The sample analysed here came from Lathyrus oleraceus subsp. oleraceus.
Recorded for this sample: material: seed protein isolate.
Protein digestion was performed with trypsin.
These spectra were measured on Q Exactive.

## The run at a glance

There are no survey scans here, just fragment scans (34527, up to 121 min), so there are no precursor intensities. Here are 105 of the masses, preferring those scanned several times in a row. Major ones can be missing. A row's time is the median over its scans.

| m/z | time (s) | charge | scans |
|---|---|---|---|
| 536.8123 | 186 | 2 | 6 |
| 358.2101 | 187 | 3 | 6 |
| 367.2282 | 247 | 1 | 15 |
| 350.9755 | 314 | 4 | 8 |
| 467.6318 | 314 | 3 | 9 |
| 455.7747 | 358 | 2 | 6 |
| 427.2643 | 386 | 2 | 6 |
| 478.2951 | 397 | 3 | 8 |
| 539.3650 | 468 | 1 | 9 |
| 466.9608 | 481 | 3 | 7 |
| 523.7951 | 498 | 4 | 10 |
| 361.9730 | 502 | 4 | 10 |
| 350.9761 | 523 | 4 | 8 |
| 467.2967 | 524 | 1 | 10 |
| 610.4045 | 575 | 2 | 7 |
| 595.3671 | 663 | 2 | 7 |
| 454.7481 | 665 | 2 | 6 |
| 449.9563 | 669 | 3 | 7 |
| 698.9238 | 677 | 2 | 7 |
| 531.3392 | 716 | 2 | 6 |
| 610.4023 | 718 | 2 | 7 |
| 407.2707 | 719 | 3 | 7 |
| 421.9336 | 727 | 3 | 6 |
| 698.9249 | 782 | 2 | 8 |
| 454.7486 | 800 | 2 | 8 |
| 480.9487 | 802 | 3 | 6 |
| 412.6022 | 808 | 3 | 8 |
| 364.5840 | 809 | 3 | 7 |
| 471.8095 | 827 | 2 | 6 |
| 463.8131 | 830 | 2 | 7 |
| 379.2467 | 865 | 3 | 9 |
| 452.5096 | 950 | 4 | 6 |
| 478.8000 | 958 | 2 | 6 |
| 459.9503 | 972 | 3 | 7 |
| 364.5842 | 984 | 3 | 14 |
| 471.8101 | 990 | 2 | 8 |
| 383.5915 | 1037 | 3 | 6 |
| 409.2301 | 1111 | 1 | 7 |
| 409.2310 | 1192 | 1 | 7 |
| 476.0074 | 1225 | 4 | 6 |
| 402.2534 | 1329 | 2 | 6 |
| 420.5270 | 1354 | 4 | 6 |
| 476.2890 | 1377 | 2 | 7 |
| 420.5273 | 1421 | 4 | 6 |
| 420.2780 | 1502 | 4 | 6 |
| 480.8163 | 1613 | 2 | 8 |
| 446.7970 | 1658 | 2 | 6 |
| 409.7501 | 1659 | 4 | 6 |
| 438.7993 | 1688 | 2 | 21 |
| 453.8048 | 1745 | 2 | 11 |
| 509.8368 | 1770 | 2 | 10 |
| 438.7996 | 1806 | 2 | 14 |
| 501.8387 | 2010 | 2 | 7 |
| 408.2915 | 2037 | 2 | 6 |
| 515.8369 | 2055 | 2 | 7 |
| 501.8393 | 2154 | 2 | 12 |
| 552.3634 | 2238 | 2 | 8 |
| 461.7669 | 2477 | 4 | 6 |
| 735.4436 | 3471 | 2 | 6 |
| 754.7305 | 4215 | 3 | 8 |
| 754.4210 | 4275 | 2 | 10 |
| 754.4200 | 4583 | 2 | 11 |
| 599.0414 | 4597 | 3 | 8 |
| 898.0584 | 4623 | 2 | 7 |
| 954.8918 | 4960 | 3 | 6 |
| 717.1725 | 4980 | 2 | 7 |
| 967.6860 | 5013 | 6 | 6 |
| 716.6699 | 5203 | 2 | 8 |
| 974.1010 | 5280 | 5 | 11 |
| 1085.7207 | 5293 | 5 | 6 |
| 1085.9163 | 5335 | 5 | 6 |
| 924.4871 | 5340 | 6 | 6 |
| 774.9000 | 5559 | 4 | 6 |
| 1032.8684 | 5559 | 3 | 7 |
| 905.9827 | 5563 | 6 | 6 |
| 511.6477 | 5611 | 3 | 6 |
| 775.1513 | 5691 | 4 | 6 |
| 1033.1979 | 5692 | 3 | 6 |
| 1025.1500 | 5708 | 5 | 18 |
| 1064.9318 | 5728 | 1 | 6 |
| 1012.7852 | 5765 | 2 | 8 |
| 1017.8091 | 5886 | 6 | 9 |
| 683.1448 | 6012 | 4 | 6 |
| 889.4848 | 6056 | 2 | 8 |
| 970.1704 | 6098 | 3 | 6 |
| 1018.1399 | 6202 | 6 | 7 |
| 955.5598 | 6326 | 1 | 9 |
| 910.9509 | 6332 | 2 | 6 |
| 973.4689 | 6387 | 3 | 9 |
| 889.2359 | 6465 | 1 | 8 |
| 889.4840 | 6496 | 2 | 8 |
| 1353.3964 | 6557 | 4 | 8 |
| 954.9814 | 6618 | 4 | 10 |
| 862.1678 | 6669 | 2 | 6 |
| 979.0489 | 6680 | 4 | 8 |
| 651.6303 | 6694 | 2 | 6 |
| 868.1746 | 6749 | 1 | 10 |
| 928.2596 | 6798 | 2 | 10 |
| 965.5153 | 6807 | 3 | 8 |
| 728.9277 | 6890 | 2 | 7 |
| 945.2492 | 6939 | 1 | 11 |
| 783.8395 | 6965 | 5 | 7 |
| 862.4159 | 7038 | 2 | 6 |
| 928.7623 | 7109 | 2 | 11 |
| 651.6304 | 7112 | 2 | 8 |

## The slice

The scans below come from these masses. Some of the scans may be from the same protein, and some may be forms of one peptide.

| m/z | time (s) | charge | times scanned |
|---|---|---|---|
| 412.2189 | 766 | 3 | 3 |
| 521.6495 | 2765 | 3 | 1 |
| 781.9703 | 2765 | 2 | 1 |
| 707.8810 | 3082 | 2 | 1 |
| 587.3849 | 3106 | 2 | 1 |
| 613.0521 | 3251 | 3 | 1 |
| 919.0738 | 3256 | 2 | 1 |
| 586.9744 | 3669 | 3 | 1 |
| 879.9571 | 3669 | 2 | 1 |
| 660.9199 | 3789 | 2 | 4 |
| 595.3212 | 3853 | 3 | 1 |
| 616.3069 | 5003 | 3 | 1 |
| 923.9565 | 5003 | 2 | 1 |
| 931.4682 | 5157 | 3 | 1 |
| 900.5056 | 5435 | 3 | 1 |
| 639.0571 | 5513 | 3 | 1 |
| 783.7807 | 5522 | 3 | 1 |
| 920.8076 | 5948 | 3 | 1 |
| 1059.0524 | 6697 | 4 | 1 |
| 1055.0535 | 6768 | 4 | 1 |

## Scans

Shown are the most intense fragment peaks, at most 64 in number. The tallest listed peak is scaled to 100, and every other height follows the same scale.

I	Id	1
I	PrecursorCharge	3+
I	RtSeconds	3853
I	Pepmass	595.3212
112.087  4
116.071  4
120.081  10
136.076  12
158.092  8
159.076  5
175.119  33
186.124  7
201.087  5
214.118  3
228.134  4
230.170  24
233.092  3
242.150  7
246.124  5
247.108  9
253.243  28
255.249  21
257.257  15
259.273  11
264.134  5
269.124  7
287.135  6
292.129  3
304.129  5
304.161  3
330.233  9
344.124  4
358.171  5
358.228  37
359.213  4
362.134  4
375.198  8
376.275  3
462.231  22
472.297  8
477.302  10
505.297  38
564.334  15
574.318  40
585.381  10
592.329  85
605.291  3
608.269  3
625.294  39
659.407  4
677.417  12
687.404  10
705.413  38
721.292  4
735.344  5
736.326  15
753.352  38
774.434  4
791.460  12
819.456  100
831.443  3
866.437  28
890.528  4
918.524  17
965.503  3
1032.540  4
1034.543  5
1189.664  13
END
Peak labels:
m/z 819.456: b5
m/z 592.329: b3
m/z 574.318: b3-H2O
m/z 625.294: y5
m/z 705.413: b4
m/z 753.352: y6
m/z 505.297: b2
m/z 358.228: b1
m/z 175.119: y1
m/z 866.437: y7
m/z 230.170: cleaved tag
m/z 462.231: y4
m/z 918.524: b6
m/z 736.326: y6-NH3
m/z 564.334: a3
m/z 136.076: imm Y
m/z 791.460: a5
m/z 677.417: a4
m/z 120.081: imm F
m/z 477.302: a2
m/z 687.404: b4-H2O
m/z 330.233: a1
m/z 158.092: y1-NH3
m/z 375.198: y3
m/z 186.124: NV-CO internal
m/z 242.150: LQ internal
m/z 287.135: y2-NH3
m/z 735.344: y6-H2O
m/z 201.087: AE internal
m/z 159.076: SA internal
m/z 358.171: y3-NH3
m/z 264.134: QY-CO internal
m/z 228.134: IN internal
m/z 112.087: imm R-NH3
m/z 890.528: a6
m/z 304.161: y2
m/z 292.129: QY internal
m/z 965.503: y8
m/z 214.118: NV internal
m/z 608.269: y5-NH3
Putative peptide: (tmt)-QFSINVLQYSAER
ID confidence: 99%
Source protein: Aminopeptidase (KIW84_051242, A0A9D4WJM1)

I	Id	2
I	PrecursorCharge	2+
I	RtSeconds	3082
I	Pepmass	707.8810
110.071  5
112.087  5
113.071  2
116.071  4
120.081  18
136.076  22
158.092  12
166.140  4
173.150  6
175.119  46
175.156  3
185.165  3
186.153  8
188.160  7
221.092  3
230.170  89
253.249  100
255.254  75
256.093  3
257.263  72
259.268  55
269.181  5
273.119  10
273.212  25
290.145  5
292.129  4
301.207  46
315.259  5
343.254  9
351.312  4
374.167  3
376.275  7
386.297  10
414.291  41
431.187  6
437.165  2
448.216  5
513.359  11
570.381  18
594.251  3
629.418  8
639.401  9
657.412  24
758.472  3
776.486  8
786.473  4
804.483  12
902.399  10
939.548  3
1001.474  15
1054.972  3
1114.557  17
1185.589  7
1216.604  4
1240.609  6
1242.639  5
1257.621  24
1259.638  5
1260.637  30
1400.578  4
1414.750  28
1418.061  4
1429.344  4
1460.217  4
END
Peak labels:
m/z 230.170: cleaved tag
m/z 175.119: y1
m/z 301.207: b1
m/z 414.291: b2
m/z 1414.750: p
m/z 273.212: a1
m/z 657.412: b5
m/z 136.076: imm Y
m/z 120.081: imm F
m/z 570.381: b4
m/z 1114.557: y10
m/z 1001.474: y9
m/z 804.483: b6
m/z 158.092: y1-NH3
m/z 513.359: b3
m/z 273.119: y2-NH3
m/z 902.399: y8
m/z 386.297: a2
m/z 639.401: b5-H2O
m/z 629.418: a5
m/z 776.486: a6
m/z 431.187: y4-NH3
m/z 290.145: y2
m/z 448.216: y4
m/z 112.087: imm R-NH3
m/z 786.473: b6-H2O
m/z 292.129: GSF internal
m/z 594.251: y5-NH3
m/z 374.167: y3-NH3
m/z 437.165: YGTD internal
Putative peptide: (tmt)-ALVGSFYGTDR
ID confidence: 99%
Source protein: Plastid lipid-associated protein/fibrillin conserved domain-containing protein (KIW84_014837, A0A9D5BNP7)

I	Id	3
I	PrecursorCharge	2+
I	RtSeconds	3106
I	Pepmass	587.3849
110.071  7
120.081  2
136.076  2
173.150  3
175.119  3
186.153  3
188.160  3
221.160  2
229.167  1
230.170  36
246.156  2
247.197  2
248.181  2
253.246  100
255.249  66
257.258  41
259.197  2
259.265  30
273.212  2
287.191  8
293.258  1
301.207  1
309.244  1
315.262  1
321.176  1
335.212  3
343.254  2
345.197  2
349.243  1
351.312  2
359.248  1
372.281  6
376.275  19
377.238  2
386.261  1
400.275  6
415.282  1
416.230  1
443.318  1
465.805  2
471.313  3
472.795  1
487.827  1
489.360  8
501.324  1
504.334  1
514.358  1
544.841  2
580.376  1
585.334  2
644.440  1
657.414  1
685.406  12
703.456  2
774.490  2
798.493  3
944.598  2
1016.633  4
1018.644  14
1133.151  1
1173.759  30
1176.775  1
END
Peak labels:
m/z 230.170: cleaved tag
m/z 1173.759: p
m/z 376.275: y1
m/z 685.406: b5
m/z 287.191: b1
m/z 489.360: y2
m/z 372.281: a2
m/z 400.275: b2
m/z 798.493: b6
m/z 471.313: b3
m/z 703.456: y4
m/z 259.197: a1
m/z 774.490: y5
m/z 657.414: a5
m/z 443.318: a3
m/z 359.248: y1-NH3
Putative peptide: (tmt)-GLADVIK(tmt)
ID confidence: 35%
Source protein: Aminopeptidase (KIW84_051242, A0A9D4WJM1), if the peptide is right

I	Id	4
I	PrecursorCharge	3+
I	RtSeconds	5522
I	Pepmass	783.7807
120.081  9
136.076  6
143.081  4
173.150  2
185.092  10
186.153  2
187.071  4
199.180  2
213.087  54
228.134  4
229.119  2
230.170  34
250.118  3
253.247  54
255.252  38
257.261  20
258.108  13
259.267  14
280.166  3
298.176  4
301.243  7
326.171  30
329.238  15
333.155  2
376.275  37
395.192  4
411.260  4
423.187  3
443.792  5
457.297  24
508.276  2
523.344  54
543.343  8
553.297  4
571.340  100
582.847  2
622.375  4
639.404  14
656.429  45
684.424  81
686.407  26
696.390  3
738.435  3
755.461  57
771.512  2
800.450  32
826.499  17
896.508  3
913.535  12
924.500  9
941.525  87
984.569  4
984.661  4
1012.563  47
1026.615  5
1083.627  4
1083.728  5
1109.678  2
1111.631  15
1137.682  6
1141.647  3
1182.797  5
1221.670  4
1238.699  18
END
Peak labels:
m/z 571.340: b3
m/z 941.525: b7
m/z 684.424: b4
m/z 755.461: b5
m/z 213.087: PD internal
m/z 523.344: y2
m/z 1012.563: b8
m/z 656.429: a4
m/z 376.275: y1
m/z 230.170: cleaved tag
m/z 800.450: y4
m/z 326.171: PDL internal
m/z 686.407: y3
m/z 457.297: b2
m/z 1238.699: y8
m/z 826.499: b6
m/z 329.238: b1
m/z 1111.631: b9
m/z 258.108: AAD internal
m/z 913.535: y5
m/z 185.092: PD-CO internal
m/z 924.500: b7-NH3
m/z 120.081: imm F
m/z 543.343: a3
m/z 301.243: a1
m/z 136.076: imm Y
m/z 1026.615: y6
m/z 143.081: AA internal
m/z 984.569: a8
m/z 228.134: NI internal
m/z 1221.670: y8-NH3
m/z 553.297: PDLLN internal
m/z 187.071: AD internal
m/z 738.435: b5-NH3
m/z 1141.647: y7
m/z 896.508: y5-NH3
m/z 696.390: y10-NH3²⁺
m/z 229.119: DL internal
Putative peptide: (tmt)-VQNIAADAVPDLLNYFK(tmt)
ID confidence: 99%
Source protein: Aminopeptidase (KIW84_051242, A0A9D4WJM1)

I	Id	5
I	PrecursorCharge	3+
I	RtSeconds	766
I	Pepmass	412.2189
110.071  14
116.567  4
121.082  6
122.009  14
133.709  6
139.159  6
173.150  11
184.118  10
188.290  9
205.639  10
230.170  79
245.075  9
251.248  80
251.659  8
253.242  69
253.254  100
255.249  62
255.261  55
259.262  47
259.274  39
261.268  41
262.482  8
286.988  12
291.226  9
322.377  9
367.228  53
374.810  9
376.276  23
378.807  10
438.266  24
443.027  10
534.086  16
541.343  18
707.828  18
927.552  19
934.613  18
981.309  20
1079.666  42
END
Peak labels:
m/z 230.170: cleaved tag
m/z 367.228: b1
m/z 438.266: b2
m/z 376.276: y1
m/z 110.071: imm H
m/z 184.118: b1²⁺
Putative peptide: [+229.1629]-HAC[+45.9877]SNAK[+229.1629]
ID confidence: 90%
Source protein: Aminopeptidase (KIW84_051242, A0A9D4WJM1)

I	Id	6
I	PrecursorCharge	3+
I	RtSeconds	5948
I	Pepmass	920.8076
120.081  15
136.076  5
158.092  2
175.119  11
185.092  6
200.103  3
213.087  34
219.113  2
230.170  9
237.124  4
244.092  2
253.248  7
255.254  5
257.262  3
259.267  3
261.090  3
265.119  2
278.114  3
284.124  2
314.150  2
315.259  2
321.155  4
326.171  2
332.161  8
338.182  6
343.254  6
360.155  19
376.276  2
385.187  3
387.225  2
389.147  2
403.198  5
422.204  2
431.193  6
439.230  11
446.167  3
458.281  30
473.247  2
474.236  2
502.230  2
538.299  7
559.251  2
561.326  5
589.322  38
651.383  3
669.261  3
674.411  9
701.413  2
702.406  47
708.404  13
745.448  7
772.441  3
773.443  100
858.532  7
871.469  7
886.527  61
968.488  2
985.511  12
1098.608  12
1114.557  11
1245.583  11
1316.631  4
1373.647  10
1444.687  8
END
Peak labels:
m/z 773.443: b5
m/z 886.527: b6
m/z 702.406: b4
m/z 589.322: b3
m/z 213.087: PD internal
m/z 458.281: b2
m/z 360.155: PDF internal
m/z 120.081: imm F
m/z 708.404: y6
m/z 1098.608: b8
m/z 985.511: y8
m/z 1114.557: y9
m/z 175.119: y1
m/z 439.230: y3
m/z 1245.583: y10
m/z 1373.647: y12
m/z 674.411: a4
m/z 230.170: cleaved tag
m/z 1444.687: y13
m/z 871.469: y7
m/z 858.532: a6
m/z 745.448: a5
m/z 538.299: y4
m/z 431.193: DMIA internal
m/z 185.092: PD-CO internal
m/z 338.182: y2
m/z 343.254: b1
m/z 136.076: imm Y
m/z 561.326: a3
m/z 237.124: TY-CO internal
m/z 1316.631: y11
m/z 321.155: y2-NH3
m/z 261.090: ME internal
m/z 278.114: NY internal
m/z 200.103: AAG internal
m/z 446.167: AMEN internal
m/z 651.383: y5
m/z 265.119: TY internal
m/z 158.092: y1-NH3
m/z 244.092: EN internal
m/z 422.204: y3-NH3
m/z 219.113: FA internal
m/z 315.259: a1
m/z 502.230: PDFAA internal
m/z 559.251: PDFAAG internal
m/z 326.171: IPD internal
m/z 389.147: GAME internal
m/z 968.488: y8-NH3
Putative peptide: (tmt)-LDMIAIPDFAAGAMENYGLVTYR
ID confidence: 99%
Source protein: Aminopeptidase (KIW84_051242, A0A9D4WJM1)

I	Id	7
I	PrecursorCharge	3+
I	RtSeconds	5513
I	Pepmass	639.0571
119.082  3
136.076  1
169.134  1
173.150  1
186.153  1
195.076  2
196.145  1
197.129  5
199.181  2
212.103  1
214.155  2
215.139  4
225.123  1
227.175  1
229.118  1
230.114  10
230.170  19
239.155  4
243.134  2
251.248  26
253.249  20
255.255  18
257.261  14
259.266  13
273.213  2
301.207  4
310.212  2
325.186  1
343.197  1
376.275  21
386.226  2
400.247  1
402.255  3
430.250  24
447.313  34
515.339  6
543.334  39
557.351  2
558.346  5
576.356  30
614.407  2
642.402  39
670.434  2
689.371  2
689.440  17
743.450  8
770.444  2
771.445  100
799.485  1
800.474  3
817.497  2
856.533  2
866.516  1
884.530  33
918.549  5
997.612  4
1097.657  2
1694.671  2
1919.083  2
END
Peak labels:
m/z 771.445: b5
m/z 642.402: b4
m/z 543.334: b3
m/z 447.313: y2
m/z 884.530: b6
m/z 576.356: y3
m/z 430.250: b2
m/z 376.275: y1
m/z 230.170: cleaved tag
m/z 689.440: y4
m/z 230.114: TQ internal
m/z 743.450: a5
m/z 515.339: a3
m/z 197.129: IT-H2O internal
m/z 918.549: y6
m/z 558.346: y3-H2O
m/z 997.612: b7
m/z 215.139: IT internal
m/z 301.207: b1
m/z 800.474: y5-NH3
m/z 402.255: a2
m/z 273.213: a1
m/z 614.407: a4
m/z 199.181: LI-CO internal
m/z 856.533: a6
m/z 817.497: y5
m/z 243.134: EI internal
m/z 343.197: ITQ internal
m/z 229.118: VE internal
m/z 866.516: b6-H2O
m/z 212.103: TQ-H2O internal
m/z 400.247: y5-H2O²⁺
m/z 225.123: EI-H2O internal
m/z 799.485: y5-H2O
m/z 325.186: ITQ-H2O internal
m/z 227.175: LI internal
Putative peptide: (tmt)-AEIVELITQLEAK(tmt)
ID confidence: 99%
Source protein: Plastid lipid-associated protein/fibrillin conserved domain-containing protein (KIW84_014837, A0A9D5BNP7)

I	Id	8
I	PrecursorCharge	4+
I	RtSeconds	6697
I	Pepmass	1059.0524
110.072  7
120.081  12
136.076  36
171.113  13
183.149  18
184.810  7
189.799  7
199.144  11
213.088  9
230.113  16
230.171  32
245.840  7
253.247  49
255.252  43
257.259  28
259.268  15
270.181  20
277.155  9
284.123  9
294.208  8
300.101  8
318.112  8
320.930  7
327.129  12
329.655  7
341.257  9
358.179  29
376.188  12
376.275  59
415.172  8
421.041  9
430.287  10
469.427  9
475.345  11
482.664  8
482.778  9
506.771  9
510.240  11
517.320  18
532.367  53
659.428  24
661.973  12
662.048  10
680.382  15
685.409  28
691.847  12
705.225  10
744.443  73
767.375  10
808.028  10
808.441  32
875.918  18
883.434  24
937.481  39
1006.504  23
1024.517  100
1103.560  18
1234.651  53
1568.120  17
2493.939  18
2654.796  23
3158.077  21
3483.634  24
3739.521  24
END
Peak labels:
m/z 1024.517: b7
m/z 744.443: y5
m/z 376.275: y1
m/z 1234.651: b9
m/z 532.367: y3
m/z 937.481: b6
m/z 136.076: imm Y
m/z 230.171: cleaved tag
m/z 808.441: b5
m/z 358.179: PIM(ox) internal
m/z 1006.504: b7-H2O
m/z 270.181: VAV internal
m/z 517.320: b3
m/z 875.918: y13²⁺
m/z 1103.560: b8-H2O
m/z 680.382: b4
m/z 171.113: VA internal
m/z 120.081: imm F
m/z 376.188: LFD internal
m/z 475.345: y2
m/z 199.144: VV internal
m/z 430.287: b2
m/z 482.778: y7-H2O²⁺
m/z 213.088: PD internal
m/z 277.155: YL internal
m/z 110.072: imm H
Putative peptide: (tmt)-TVSYQESPIM(ox)STYLVAVVVGLFDYVEDHTPDGVK(tmt)
ID confidence: 90%
Source protein: Aminopeptidase (KIW84_051242, A0A9D4WJM1)

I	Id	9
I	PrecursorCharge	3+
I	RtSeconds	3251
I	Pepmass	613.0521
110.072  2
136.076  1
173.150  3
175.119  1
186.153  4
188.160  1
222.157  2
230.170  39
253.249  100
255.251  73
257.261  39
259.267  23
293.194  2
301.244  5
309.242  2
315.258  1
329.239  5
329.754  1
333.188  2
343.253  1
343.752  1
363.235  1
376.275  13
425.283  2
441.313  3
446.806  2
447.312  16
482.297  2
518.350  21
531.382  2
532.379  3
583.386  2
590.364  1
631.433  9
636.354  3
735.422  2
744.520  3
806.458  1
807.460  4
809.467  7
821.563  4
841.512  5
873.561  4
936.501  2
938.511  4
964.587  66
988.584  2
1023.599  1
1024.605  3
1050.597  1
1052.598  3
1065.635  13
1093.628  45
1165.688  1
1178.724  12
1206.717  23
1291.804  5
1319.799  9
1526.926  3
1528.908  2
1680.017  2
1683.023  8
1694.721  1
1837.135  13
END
Peak labels:
m/z 964.587: b4
m/z 1093.628: b5
m/z 230.170: cleaved tag
m/z 1206.717: b6
m/z 518.350: y3
m/z 447.312: y2
m/z 376.275: y1
m/z 1065.635: a5
m/z 1837.135: p
m/z 1178.724: a6
m/z 631.433: y4
m/z 1319.799: b7
m/z 301.244: a1
m/z 329.239: b1
m/z 1291.804: a7
m/z 873.561: y6
m/z 821.563: a3
m/z 744.520: y5
m/z 636.354: K(tmt)YD internal
m/z 988.584: y7
m/z 425.283: b3²⁺
m/z 343.752: b2²⁺
m/z 136.076: imm Y
Putative peptide: (tmt)-VK(tmt)YDELLAAK(tmt)
ID confidence: 99%
Source protein: Aminopeptidase (KIW84_051242, A0A9D4WJM1)

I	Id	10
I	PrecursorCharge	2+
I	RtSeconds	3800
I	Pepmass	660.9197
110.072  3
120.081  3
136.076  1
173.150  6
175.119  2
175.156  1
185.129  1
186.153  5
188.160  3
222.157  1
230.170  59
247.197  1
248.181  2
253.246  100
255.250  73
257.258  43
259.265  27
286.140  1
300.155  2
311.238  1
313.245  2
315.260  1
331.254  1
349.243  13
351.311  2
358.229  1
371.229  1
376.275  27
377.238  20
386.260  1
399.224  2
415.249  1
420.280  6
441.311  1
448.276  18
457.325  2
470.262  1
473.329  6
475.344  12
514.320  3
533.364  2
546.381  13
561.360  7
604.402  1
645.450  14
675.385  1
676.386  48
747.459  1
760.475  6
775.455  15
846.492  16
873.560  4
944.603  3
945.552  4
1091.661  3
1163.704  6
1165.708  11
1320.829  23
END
Peak labels:
m/z 230.170: cleaved tag
m/z 676.386: b4
m/z 376.275: y1
m/z 1320.829: p
m/z 377.238: b1
m/z 448.276: b2
m/z 846.492: b6
m/z 775.455: b5
m/z 645.450: y4
m/z 546.381: y3
m/z 349.243: a1
m/z 475.344: y2
m/z 561.360: b3
m/z 760.475: y5
m/z 420.280: a2
m/z 945.552: b7
m/z 873.560: y6
m/z 120.081: imm F
m/z 944.603: y7
m/z 300.155: ALD internal
m/z 533.364: a3
m/z 399.224: ALDV internal
m/z 747.459: a5
m/z 286.140: DVA internal
Putative peptide: (tmt)-FALDVAVK(tmt)
ID confidence: 99%
Source protein: Aminopeptidase (KIW84_051242, A0A9D4WJM1)

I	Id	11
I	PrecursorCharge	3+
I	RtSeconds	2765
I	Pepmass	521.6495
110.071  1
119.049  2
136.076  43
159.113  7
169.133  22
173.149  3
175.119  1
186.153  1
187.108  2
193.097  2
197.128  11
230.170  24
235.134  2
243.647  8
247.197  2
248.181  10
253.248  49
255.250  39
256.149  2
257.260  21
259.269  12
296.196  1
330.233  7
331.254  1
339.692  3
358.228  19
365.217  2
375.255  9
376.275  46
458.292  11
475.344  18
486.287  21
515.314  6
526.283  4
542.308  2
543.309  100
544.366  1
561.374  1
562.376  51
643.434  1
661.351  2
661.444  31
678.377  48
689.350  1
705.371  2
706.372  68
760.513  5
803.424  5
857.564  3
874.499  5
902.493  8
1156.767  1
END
Peak labels:
m/z 543.309: b3
m/z 706.372: b4
m/z 562.376: y3
m/z 678.377: a4
m/z 376.275: y1
m/z 136.076: imm Y
m/z 661.444: y4
m/z 230.170: cleaved tag
m/z 169.133: PV-CO internal
m/z 486.287: b2
m/z 358.228: b1
m/z 475.344: y2
m/z 197.128: PV internal
m/z 458.292: a2
m/z 902.493: b6
m/z 330.233: a1
m/z 159.113: VS-CO internal
m/z 515.314: a3
m/z 803.424: b5
m/z 874.499: a6
m/z 760.513: y5
m/z 526.283: b3-NH3
m/z 857.564: y6
m/z 187.108: VS internal
m/z 643.434: y4-H2O
m/z 296.196: PVV internal
m/z 544.366: y3-H2O
m/z 689.350: b4-NH3
Putative peptide: (tmt)-QQGYPVVSVK(tmt)
ID confidence: 99%
Source protein: Aminopeptidase (KIW84_051242, A0A9D4WJM1)

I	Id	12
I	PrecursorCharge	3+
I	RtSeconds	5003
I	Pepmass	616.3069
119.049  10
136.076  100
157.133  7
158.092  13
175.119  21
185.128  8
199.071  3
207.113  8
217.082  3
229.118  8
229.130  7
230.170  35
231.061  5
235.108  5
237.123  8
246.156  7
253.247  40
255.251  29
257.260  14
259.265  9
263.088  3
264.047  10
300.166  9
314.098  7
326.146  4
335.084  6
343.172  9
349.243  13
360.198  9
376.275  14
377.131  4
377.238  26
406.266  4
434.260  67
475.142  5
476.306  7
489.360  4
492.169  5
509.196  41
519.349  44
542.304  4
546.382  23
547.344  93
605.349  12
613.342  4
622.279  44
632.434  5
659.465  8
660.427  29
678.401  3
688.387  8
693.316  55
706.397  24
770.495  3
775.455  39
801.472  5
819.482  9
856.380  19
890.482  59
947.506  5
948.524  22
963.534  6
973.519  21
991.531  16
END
Peak labels:
m/z 136.076: imm Y
m/z 547.344: b3
m/z 434.260: b2
m/z 890.482: b6
m/z 693.316: y6
m/z 519.349: a3
m/z 622.279: y5
m/z 509.196: y4
m/z 775.455: b5
m/z 230.170: cleaved tag
m/z 660.427: b4
m/z 377.238: b1
m/z 973.519: b7-H2O
m/z 175.119: y1
m/z 856.380: y7
m/z 991.531: b7
m/z 349.243: a1
m/z 158.092: y1-NH3
m/z 264.047: C[+45.9877]N internal
m/z 343.172: y3-NH3
m/z 360.198: y3
m/z 229.118: LD internal
m/z 185.128: AL internal
m/z 207.113: YA-CO internal
m/z 157.133: AL-CO internal
m/z 229.130: y2-NH3
m/z 246.156: y2
m/z 963.534: a7
m/z 335.084: C[+45.9877]NA internal
m/z 235.108: YA internal
m/z 231.061: DD internal
m/z 492.169: y4-NH3
m/z 632.434: a4
m/z 406.266: a2
m/z 377.131: LC[+45.9877]N internal
m/z 217.082: DT internal
m/z 199.071: DT-H2O internal
m/z 263.088: LC[+45.9877] internal
Putative peptide: [+229.1629]-FGILDDTYALC[+45.9877]NAR
ID confidence: 90%
Source protein: Aminopeptidase (KIW84_051242, A0A9D4WJM1)
Probably co-isolated: (tmt)-FVETIELQIGLK(tmt), 3+, precursor 616.71. Ions: y1 376.275, b2 476.306, y2 489.360, y3 546.382, b3 605.349, y4 659.465, b4 706.397, b5 819.482, b6 948.524

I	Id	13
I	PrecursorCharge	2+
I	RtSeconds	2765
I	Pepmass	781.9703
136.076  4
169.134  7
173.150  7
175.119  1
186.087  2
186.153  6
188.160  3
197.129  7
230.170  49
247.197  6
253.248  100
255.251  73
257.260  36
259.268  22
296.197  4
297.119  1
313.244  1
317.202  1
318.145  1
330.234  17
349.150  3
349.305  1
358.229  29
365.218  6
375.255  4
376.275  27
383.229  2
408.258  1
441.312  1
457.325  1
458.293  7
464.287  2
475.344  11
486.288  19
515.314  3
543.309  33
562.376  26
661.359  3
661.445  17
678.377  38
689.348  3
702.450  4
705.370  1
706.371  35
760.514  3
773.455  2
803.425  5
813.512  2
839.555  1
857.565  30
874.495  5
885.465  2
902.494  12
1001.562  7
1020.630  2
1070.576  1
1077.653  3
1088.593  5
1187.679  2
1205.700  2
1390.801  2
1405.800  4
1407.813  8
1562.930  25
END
Same neutral mass as scan 11, at another charge and at about the same time. Shared peaks include scan 11's b5, b6, y1, y2, y3, y4, y5 and y6.
Peak labels:
m/z 230.170: cleaved tag
m/z 678.377: a4
m/z 706.371: b4
m/z 543.309: b3
m/z 857.565: y6
m/z 358.229: b1
m/z 376.275: y1
m/z 562.376: y3
m/z 1562.930: p
m/z 486.288: b2
m/z 330.234: a1
m/z 661.445: y4
m/z 902.494: b6
m/z 475.344: y2
m/z 458.293: a2
m/z 197.129: PV internal
m/z 169.134: PV-CO internal
m/z 1001.562: b7
m/z 874.495: a6
m/z 1088.593: b8
m/z 803.425: b5
m/z 136.076: imm Y
m/z 296.197: PVV internal
m/z 515.314: a3
m/z 1077.653: y8
m/z 689.348: b4-NH3
m/z 760.514: y5
m/z 349.150: QGY internal
m/z 383.229: PVVS internal
m/z 1205.700: y9
m/z 885.465: b6-NH3
m/z 1020.630: y7
m/z 186.087: QG internal
m/z 773.455: p-NH3²⁺
m/z 1070.576: b8-H2O
m/z 839.555: y6-H2O
m/z 318.145: GYP internal
Putative peptide: (tmt)-QQGYPVVSVK(tmt)
ID confidence: 99%
Source protein: Aminopeptidase (KIW84_051242, A0A9D4WJM1)

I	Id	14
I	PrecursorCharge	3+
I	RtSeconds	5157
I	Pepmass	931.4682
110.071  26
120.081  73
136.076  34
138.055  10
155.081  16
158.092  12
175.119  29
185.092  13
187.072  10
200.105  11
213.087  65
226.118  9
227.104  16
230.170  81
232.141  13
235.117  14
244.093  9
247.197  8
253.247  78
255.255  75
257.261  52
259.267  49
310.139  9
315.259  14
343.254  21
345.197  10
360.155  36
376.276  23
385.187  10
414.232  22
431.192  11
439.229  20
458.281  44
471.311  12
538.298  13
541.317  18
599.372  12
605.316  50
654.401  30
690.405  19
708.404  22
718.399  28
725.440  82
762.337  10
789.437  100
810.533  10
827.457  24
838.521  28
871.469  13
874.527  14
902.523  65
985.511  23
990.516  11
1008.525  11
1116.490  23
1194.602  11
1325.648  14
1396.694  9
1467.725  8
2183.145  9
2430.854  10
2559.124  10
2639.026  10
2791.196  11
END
Compared with scan 6, this peptide measures about 31.98 Da heavier. Recurring here: that scan's b1, b2, y1, y3, y4, y6, y7 and y8.
Peak labels:
m/z 789.437: b5
m/z 725.440: b5-CH4SO
m/z 230.170: cleaved tag
m/z 120.081: imm F
m/z 902.523: b6
m/z 605.316: b3
m/z 458.281: b2
m/z 360.155: PDF internal
m/z 136.076: imm Y
m/z 654.401: b4-CH4SO
m/z 175.119: y1
m/z 718.399: b4
m/z 838.521: b6-CH4SO
m/z 985.511: y8
m/z 708.404: y6
m/z 343.254: b1
m/z 439.229: y3
m/z 690.405: a4
m/z 541.317: b3-CH4SO
m/z 1325.648: y12-CH4SO
m/z 315.259: a1
m/z 874.527: a6
m/z 538.298: y4
m/z 871.469: y7
m/z 158.092: y1-NH3
m/z 431.192: PDFA internal
m/z 1396.694: p²⁺
m/z 1467.725: y14-CH4SO
Putative peptide: (tmt)-LDM(ox)IAIPDFAAGAM(ox)ENYGLVTYR
ID confidence: 99%
Source protein: Aminopeptidase (KIW84_051242, A0A9D4WJM1)

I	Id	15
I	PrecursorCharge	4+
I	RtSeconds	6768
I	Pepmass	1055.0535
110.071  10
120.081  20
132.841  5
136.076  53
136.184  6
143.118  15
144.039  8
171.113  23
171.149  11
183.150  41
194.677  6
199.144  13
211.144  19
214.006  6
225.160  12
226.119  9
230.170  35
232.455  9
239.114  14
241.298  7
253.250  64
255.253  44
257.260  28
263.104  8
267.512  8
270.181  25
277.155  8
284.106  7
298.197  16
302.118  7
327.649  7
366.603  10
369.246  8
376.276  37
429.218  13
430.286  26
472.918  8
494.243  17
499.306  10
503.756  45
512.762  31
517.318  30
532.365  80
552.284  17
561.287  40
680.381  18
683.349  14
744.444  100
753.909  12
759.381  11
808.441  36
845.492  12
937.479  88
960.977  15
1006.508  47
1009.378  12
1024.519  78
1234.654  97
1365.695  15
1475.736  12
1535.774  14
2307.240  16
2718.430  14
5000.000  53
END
Against scan 8, the neutral mass is about 16.00 Da lighter. Shared peaks include that scan's b4, b5, b6, b7, b9, y1, y3 and y5.
Peak labels:
m/z 744.444: y5
m/z 1234.654: b9
m/z 937.479: b6
m/z 532.365: y3
m/z 1024.519: b7
m/z 136.076: imm Y
m/z 1006.508: b7-H2O
m/z 183.150: PI-CO internal
m/z 376.276: y1
m/z 808.441: b5
m/z 230.170: cleaved tag
m/z 517.318: b3
m/z 430.286: b2
m/z 270.181: VAV internal
m/z 171.113: VA internal
m/z 120.081: imm F
m/z 211.144: PI internal
m/z 680.381: b4
m/z 960.977: y15²⁺
m/z 143.118: VA-CO internal
m/z 1365.695: b10
m/z 1535.774: b12-H2O
m/z 239.114: HT internal
m/z 429.218: SPIM internal
m/z 199.144: VV internal
m/z 845.492: y6
m/z 171.149: VV-CO internal
m/z 110.071: imm H
m/z 499.306: b3-H2O
m/z 263.104: FD internal
m/z 277.155: YL internal
Putative peptide: (tmt)-TVSYQESPIMSTYLVAVVVGLFDYVEDHTPDGVK(tmt)
ID confidence: 90%
Source protein: Aminopeptidase (KIW84_051242, A0A9D4WJM1)

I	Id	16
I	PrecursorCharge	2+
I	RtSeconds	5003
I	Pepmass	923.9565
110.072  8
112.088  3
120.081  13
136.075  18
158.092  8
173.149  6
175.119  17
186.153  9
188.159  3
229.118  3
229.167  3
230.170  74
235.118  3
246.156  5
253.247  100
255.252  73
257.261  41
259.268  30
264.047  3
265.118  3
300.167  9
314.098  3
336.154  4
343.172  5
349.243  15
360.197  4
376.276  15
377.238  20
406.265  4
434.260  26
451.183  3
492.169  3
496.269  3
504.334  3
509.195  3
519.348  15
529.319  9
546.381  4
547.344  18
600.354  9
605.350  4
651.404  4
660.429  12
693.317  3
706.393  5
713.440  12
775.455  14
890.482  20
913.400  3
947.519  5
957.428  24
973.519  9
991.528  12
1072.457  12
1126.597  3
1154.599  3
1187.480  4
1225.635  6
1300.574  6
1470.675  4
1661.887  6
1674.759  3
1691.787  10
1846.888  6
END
The same neutral mass as scan 12, in a different charge state and at about the same time. Recurring here: that scan's b5, b6, b7, y1, y2, y3, y4 and y6.
Peak labels:
m/z 230.170: cleaved tag
m/z 434.260: b2
m/z 957.428: y8
m/z 377.238: b1
m/z 890.482: b6
m/z 136.075: imm Y
m/z 547.344: b3
m/z 175.119: y1
m/z 349.243: a1
m/z 519.348: a3
m/z 775.455: b5
m/z 120.081: imm F
m/z 1072.457: y9
m/z 991.528: b7
m/z 660.429: b4
m/z 973.519: b7-H2O
m/z 158.092: y1-NH3
m/z 1300.574: y11
m/z 1225.635: b9
m/z 246.156: y2
m/z 343.172: y3-NH3
m/z 1187.480: y10
m/z 1470.675: y13
m/z 360.197: y3
m/z 336.154: TYA internal
m/z 406.265: a2
m/z 112.088: imm R-NH3
m/z 509.195: y4
m/z 451.183: DTYA internal
m/z 1154.599: b8
m/z 693.317: y6
m/z 1126.597: a8
m/z 492.169: y4-NH3
Putative peptide: [+229.1629]-FGILDDTYALC[+45.9877]NAR
ID confidence: 90%
Source protein: Aminopeptidase (KIW84_051242, A0A9D4WJM1)

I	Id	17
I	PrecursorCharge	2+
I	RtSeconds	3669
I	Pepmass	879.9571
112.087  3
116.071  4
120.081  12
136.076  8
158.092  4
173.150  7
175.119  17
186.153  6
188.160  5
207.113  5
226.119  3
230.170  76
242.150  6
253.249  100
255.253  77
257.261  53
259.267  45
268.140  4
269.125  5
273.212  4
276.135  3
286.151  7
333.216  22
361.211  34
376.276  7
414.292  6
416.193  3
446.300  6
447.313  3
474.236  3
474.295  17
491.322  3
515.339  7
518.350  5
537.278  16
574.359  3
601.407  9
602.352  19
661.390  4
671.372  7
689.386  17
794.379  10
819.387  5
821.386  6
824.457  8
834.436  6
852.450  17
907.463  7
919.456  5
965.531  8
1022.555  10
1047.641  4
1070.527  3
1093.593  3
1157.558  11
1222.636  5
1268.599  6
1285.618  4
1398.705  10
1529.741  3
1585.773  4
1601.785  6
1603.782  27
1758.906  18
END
Peak labels:
m/z 230.170: cleaved tag
m/z 361.211: b1
m/z 333.216: a1
m/z 602.352: b3
m/z 1758.906: p
m/z 474.295: b2
m/z 175.119: y1
m/z 852.450: b5
m/z 689.386: b4
m/z 537.278: y4
m/z 120.081: imm F
m/z 1157.558: y10
m/z 1398.705: y12
m/z 1022.555: b7
m/z 794.379: y7
m/z 136.076: imm Y
m/z 965.531: b6
m/z 824.457: a5
m/z 907.463: y8
m/z 671.372: b4-H2O
m/z 286.151: y2-NH3
m/z 834.436: b5-H2O
m/z 446.300: a2
m/z 1268.599: y11-NH3
m/z 242.150: LGA internal
m/z 1222.636: b9
m/z 1285.618: y11
m/z 158.092: y1-NH3
m/z 661.390: a4
m/z 1070.527: y9
m/z 1093.593: b8
m/z 574.359: a3
m/z 112.087: imm R-NH3
Putative peptide: (tmt)-MLQSYLGAESFQR
ID confidence: 99%
Source protein: Aminopeptidase (KIW84_051242, A0A9D4WJM1)

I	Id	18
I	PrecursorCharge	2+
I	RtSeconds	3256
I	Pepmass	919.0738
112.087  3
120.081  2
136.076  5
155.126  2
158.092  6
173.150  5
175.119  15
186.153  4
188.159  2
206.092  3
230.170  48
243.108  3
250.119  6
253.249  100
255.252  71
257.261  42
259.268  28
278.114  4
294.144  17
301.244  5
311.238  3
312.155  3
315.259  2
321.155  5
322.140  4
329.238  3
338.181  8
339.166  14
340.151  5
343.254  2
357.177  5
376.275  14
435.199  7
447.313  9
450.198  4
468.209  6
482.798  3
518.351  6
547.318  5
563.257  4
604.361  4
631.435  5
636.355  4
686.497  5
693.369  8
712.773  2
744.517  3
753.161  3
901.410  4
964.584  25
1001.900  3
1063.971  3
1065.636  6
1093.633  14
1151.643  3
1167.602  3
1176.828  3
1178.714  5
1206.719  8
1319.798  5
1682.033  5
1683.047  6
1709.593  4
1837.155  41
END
The same neutral mass as scan 9, at another charge and at about the same time. Recurring here: scan 9's b5, b6, b7, y1, y2, y3, y4 and y5.
Peak labels:
m/z 230.170: cleaved tag
m/z 964.584: b4
m/z 376.275: y1
m/z 1093.633: b5
m/z 447.313: y2
m/z 1206.719: b6
m/z 1065.636: a5
m/z 518.351: y3
m/z 686.497: b2
m/z 547.318: b5²⁺
m/z 301.244: a1
m/z 631.435: y4
m/z 1319.798: b7
m/z 1178.714: a6
m/z 136.076: imm Y
m/z 1151.643: y8
m/z 329.238: b1
m/z 744.517: y5
Putative peptide: (tmt)-VK(tmt)YDELLAAK(tmt)
ID confidence: 99%
Source protein: Aminopeptidase (KIW84_051242, A0A9D4WJM1)

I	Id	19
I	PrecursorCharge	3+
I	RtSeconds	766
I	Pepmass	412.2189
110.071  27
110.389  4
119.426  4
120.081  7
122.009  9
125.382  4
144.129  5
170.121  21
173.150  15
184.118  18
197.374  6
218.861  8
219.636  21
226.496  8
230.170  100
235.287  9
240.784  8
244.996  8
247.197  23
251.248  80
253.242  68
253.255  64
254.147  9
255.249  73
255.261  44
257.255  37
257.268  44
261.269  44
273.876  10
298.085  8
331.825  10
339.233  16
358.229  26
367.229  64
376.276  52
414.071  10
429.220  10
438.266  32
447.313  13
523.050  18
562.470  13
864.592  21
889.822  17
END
Same precursor as scan 5 and at about the same time. Recurring here: that scan's b1, b1²⁺, b2 and y1.
Peak labels:
m/z 230.170: cleaved tag
m/z 367.229: b1
m/z 376.276: y1
m/z 438.266: b2
m/z 110.071: imm H
m/z 219.636: b2²⁺
m/z 184.118: b1²⁺
m/z 339.233: a1
m/z 447.313: y2
Putative peptide: [+229.1629]-HAC[+45.9877]SNAK[+229.1629]
ID confidence: 90%
Source protein: Aminopeptidase (KIW84_051242, A0A9D4WJM1)

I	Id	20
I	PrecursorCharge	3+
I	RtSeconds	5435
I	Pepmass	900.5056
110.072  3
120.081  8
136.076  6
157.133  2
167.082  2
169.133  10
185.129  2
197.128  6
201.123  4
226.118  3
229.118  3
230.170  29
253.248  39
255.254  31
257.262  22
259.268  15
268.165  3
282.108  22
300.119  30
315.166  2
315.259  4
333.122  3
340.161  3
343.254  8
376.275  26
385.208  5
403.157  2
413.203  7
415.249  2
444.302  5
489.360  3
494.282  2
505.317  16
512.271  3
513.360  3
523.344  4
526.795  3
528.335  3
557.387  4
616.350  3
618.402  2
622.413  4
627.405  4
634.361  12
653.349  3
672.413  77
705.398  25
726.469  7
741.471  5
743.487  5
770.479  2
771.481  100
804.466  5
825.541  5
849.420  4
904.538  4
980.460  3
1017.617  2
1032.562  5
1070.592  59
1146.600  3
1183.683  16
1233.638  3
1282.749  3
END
Peak labels:
m/z 771.481: b5
m/z 672.413: b4
m/z 1070.592: b8
m/z 300.119: PSD internal
m/z 230.170: cleaved tag
m/z 376.275: y1
m/z 705.398: y4
m/z 282.108: PSD-H2O internal
m/z 1183.683: b9
m/z 505.317: y2
m/z 634.361: y3
m/z 169.133: VP-CO internal
m/z 343.254: b1
m/z 413.203: PSDL internal
m/z 197.128: VP internal
m/z 743.487: a5
m/z 1032.562: y7
m/z 804.466: y5
m/z 444.302: b2
m/z 315.259: a1
m/z 201.123: LS internal
m/z 557.387: b3
m/z 1282.749: b10
m/z 512.271: PSDLV internal
m/z 333.122: SNM internal
m/z 1146.600: y8
m/z 229.118: LD internal
m/z 616.350: y3-H2O
m/z 268.165: PVA internal
m/z 1233.638: y9
m/z 315.166: LSN internal
m/z 157.133: AL-CO internal
m/z 185.129: AL internal
Putative peptide: (tmt)-ITLDVPSDLVALSNMPVAEEK(tmt)
ID confidence: 99%
Source protein: Aminopeptidase (KIW84_051242, A0A9D4WJM1)

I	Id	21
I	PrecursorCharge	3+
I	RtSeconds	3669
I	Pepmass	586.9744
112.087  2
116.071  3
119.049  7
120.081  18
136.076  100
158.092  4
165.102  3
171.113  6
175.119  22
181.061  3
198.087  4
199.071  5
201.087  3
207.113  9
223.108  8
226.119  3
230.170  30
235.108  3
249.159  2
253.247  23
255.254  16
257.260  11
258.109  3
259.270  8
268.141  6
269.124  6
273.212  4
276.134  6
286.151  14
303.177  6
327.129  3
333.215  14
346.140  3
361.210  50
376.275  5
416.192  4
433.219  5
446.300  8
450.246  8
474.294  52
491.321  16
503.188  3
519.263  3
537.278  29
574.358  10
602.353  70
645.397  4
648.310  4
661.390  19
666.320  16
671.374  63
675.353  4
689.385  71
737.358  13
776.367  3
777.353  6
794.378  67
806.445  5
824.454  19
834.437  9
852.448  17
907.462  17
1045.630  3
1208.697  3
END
The same neutral mass as scan 17, at another charge and at about the same time. The peaks in common include scan 17's b2, b3, b4, b5, y1, y4, y7 and y8.
Peak labels:
m/z 136.076: imm Y
m/z 689.385: b4
m/z 602.353: b3
m/z 794.378: y7
m/z 671.374: b4-H2O
m/z 474.294: b2
m/z 361.210: b1
m/z 230.170: cleaved tag
m/z 537.278: y4
m/z 175.119: y1
m/z 661.390: a4
m/z 824.454: a5
m/z 120.081: imm F
m/z 907.462: y8
m/z 852.448: b5
m/z 666.320: y5
m/z 286.151: y2-NH3
m/z 333.215: a1
m/z 737.358: y6
m/z 574.358: a3
m/z 207.113: SF-CO internal
m/z 834.437: b5-H2O
m/z 446.300: a2
m/z 450.246: y3
m/z 276.134: FQ internal
m/z 777.353: y7-NH3
m/z 171.113: LG internal
m/z 303.177: y2
m/z 433.219: y3-NH3
m/z 158.092: y1-NH3
m/z 648.310: y5-H2O
m/z 201.087: AE internal
m/z 258.109: GAE internal
m/z 776.367: y7-H2O
m/z 235.108: SF internal
m/z 519.263: y4-H2O
m/z 112.087: imm R-NH3
Putative peptide: (tmt)-MLQSYLGAESFQR
ID confidence: 99%
Source protein: Aminopeptidase (KIW84_051242, A0A9D4WJM1)

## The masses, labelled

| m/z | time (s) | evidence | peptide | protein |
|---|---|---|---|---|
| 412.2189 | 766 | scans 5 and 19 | [+229.1629]-HAC[+45.9877]SNAK[+229.1629] | Aminopeptidase (A0A9D4WJM1) |
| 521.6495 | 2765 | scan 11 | (tmt)-QQGYPVVSVK(tmt) | Aminopeptidase (A0A9D4WJM1) |
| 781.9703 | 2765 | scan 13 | (tmt)-QQGYPVVSVK(tmt) | Aminopeptidase (A0A9D4WJM1) |
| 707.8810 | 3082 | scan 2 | (tmt)-ALVGSFYGTDR | Plastid lipid-associated protein/fibrillin conserved domain-containing protein (A0A9D5BNP7) |
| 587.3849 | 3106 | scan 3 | (tmt)-GLADVIK(tmt) (only a guess) | Aminopeptidase (A0A9D4WJM1), if the peptide is right |
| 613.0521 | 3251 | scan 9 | (tmt)-VK(tmt)YDELLAAK(tmt) | Aminopeptidase (A0A9D4WJM1) |
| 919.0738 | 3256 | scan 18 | (tmt)-VK(tmt)YDELLAAK(tmt) | Aminopeptidase (A0A9D4WJM1) |
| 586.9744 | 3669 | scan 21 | (tmt)-MLQSYLGAESFQR | Aminopeptidase (A0A9D4WJM1) |
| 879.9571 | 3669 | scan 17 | (tmt)-MLQSYLGAESFQR | Aminopeptidase (A0A9D4WJM1) |
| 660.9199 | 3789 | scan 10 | (tmt)-FALDVAVK(tmt) | Aminopeptidase (A0A9D4WJM1) |
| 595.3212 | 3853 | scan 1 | (tmt)-QFSINVLQYSAER | Aminopeptidase (A0A9D4WJM1) |
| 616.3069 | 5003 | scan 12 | [+229.1629]-FGILDDTYALC[+45.9877]NAR | Aminopeptidase (A0A9D4WJM1) |
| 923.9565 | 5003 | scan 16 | [+229.1629]-FGILDDTYALC[+45.9877]NAR | Aminopeptidase (A0A9D4WJM1) |
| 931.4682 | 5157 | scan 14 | (tmt)-LDM(ox)IAIPDFAAGAM(ox)ENYGLVTYR | Aminopeptidase (A0A9D4WJM1) |
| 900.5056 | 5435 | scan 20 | (tmt)-ITLDVPSDLVALSNMPVAEEK(tmt) | Aminopeptidase (A0A9D4WJM1) |
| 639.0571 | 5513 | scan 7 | (tmt)-AEIVELITQLEAK(tmt) | Plastid lipid-associated protein/fibrillin conserved domain-containing protein (A0A9D5BNP7) |
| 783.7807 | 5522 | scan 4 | (tmt)-VQNIAADAVPDLLNYFK(tmt) | Aminopeptidase (A0A9D4WJM1) |
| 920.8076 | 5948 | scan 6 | (tmt)-LDMIAIPDFAAGAMENYGLVTYR | Aminopeptidase (A0A9D4WJM1) |
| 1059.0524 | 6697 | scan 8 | (tmt)-TVSYQESPIM(ox)STYLVAVVVGLFDYVEDHTPDGVK(tmt) | Aminopeptidase (A0A9D4WJM1) |
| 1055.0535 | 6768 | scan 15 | (tmt)-TVSYQESPIMSTYLVAVVVGLFDYVEDHTPDGVK(tmt) | Aminopeptidase (A0A9D4WJM1) |

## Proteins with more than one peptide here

- Scans 1, 4, 5, 6, 8, 9, 10, 11, 12, 13, 14, 15, 16, 17, 18, 19, 20 and 21: 11 peptides of Aminopeptidase (KIW84_051242, A0A9D4WJM1). These scans cover residues 212-232, 239-272, 287-294, 312-334, 453-465, 474-480, 506-515, 595-604, 620-633 and 666-695 of its 926 residues. Scan 3 may belong here too.
- Scans 2 and 7: 2 peptides of Plastid lipid-associated protein/fibrillin conserved domain-containing protein (KIW84_014837, A0A9D5BNP7). These scans cover residues 95-105 and 115-127 of its 316 residues.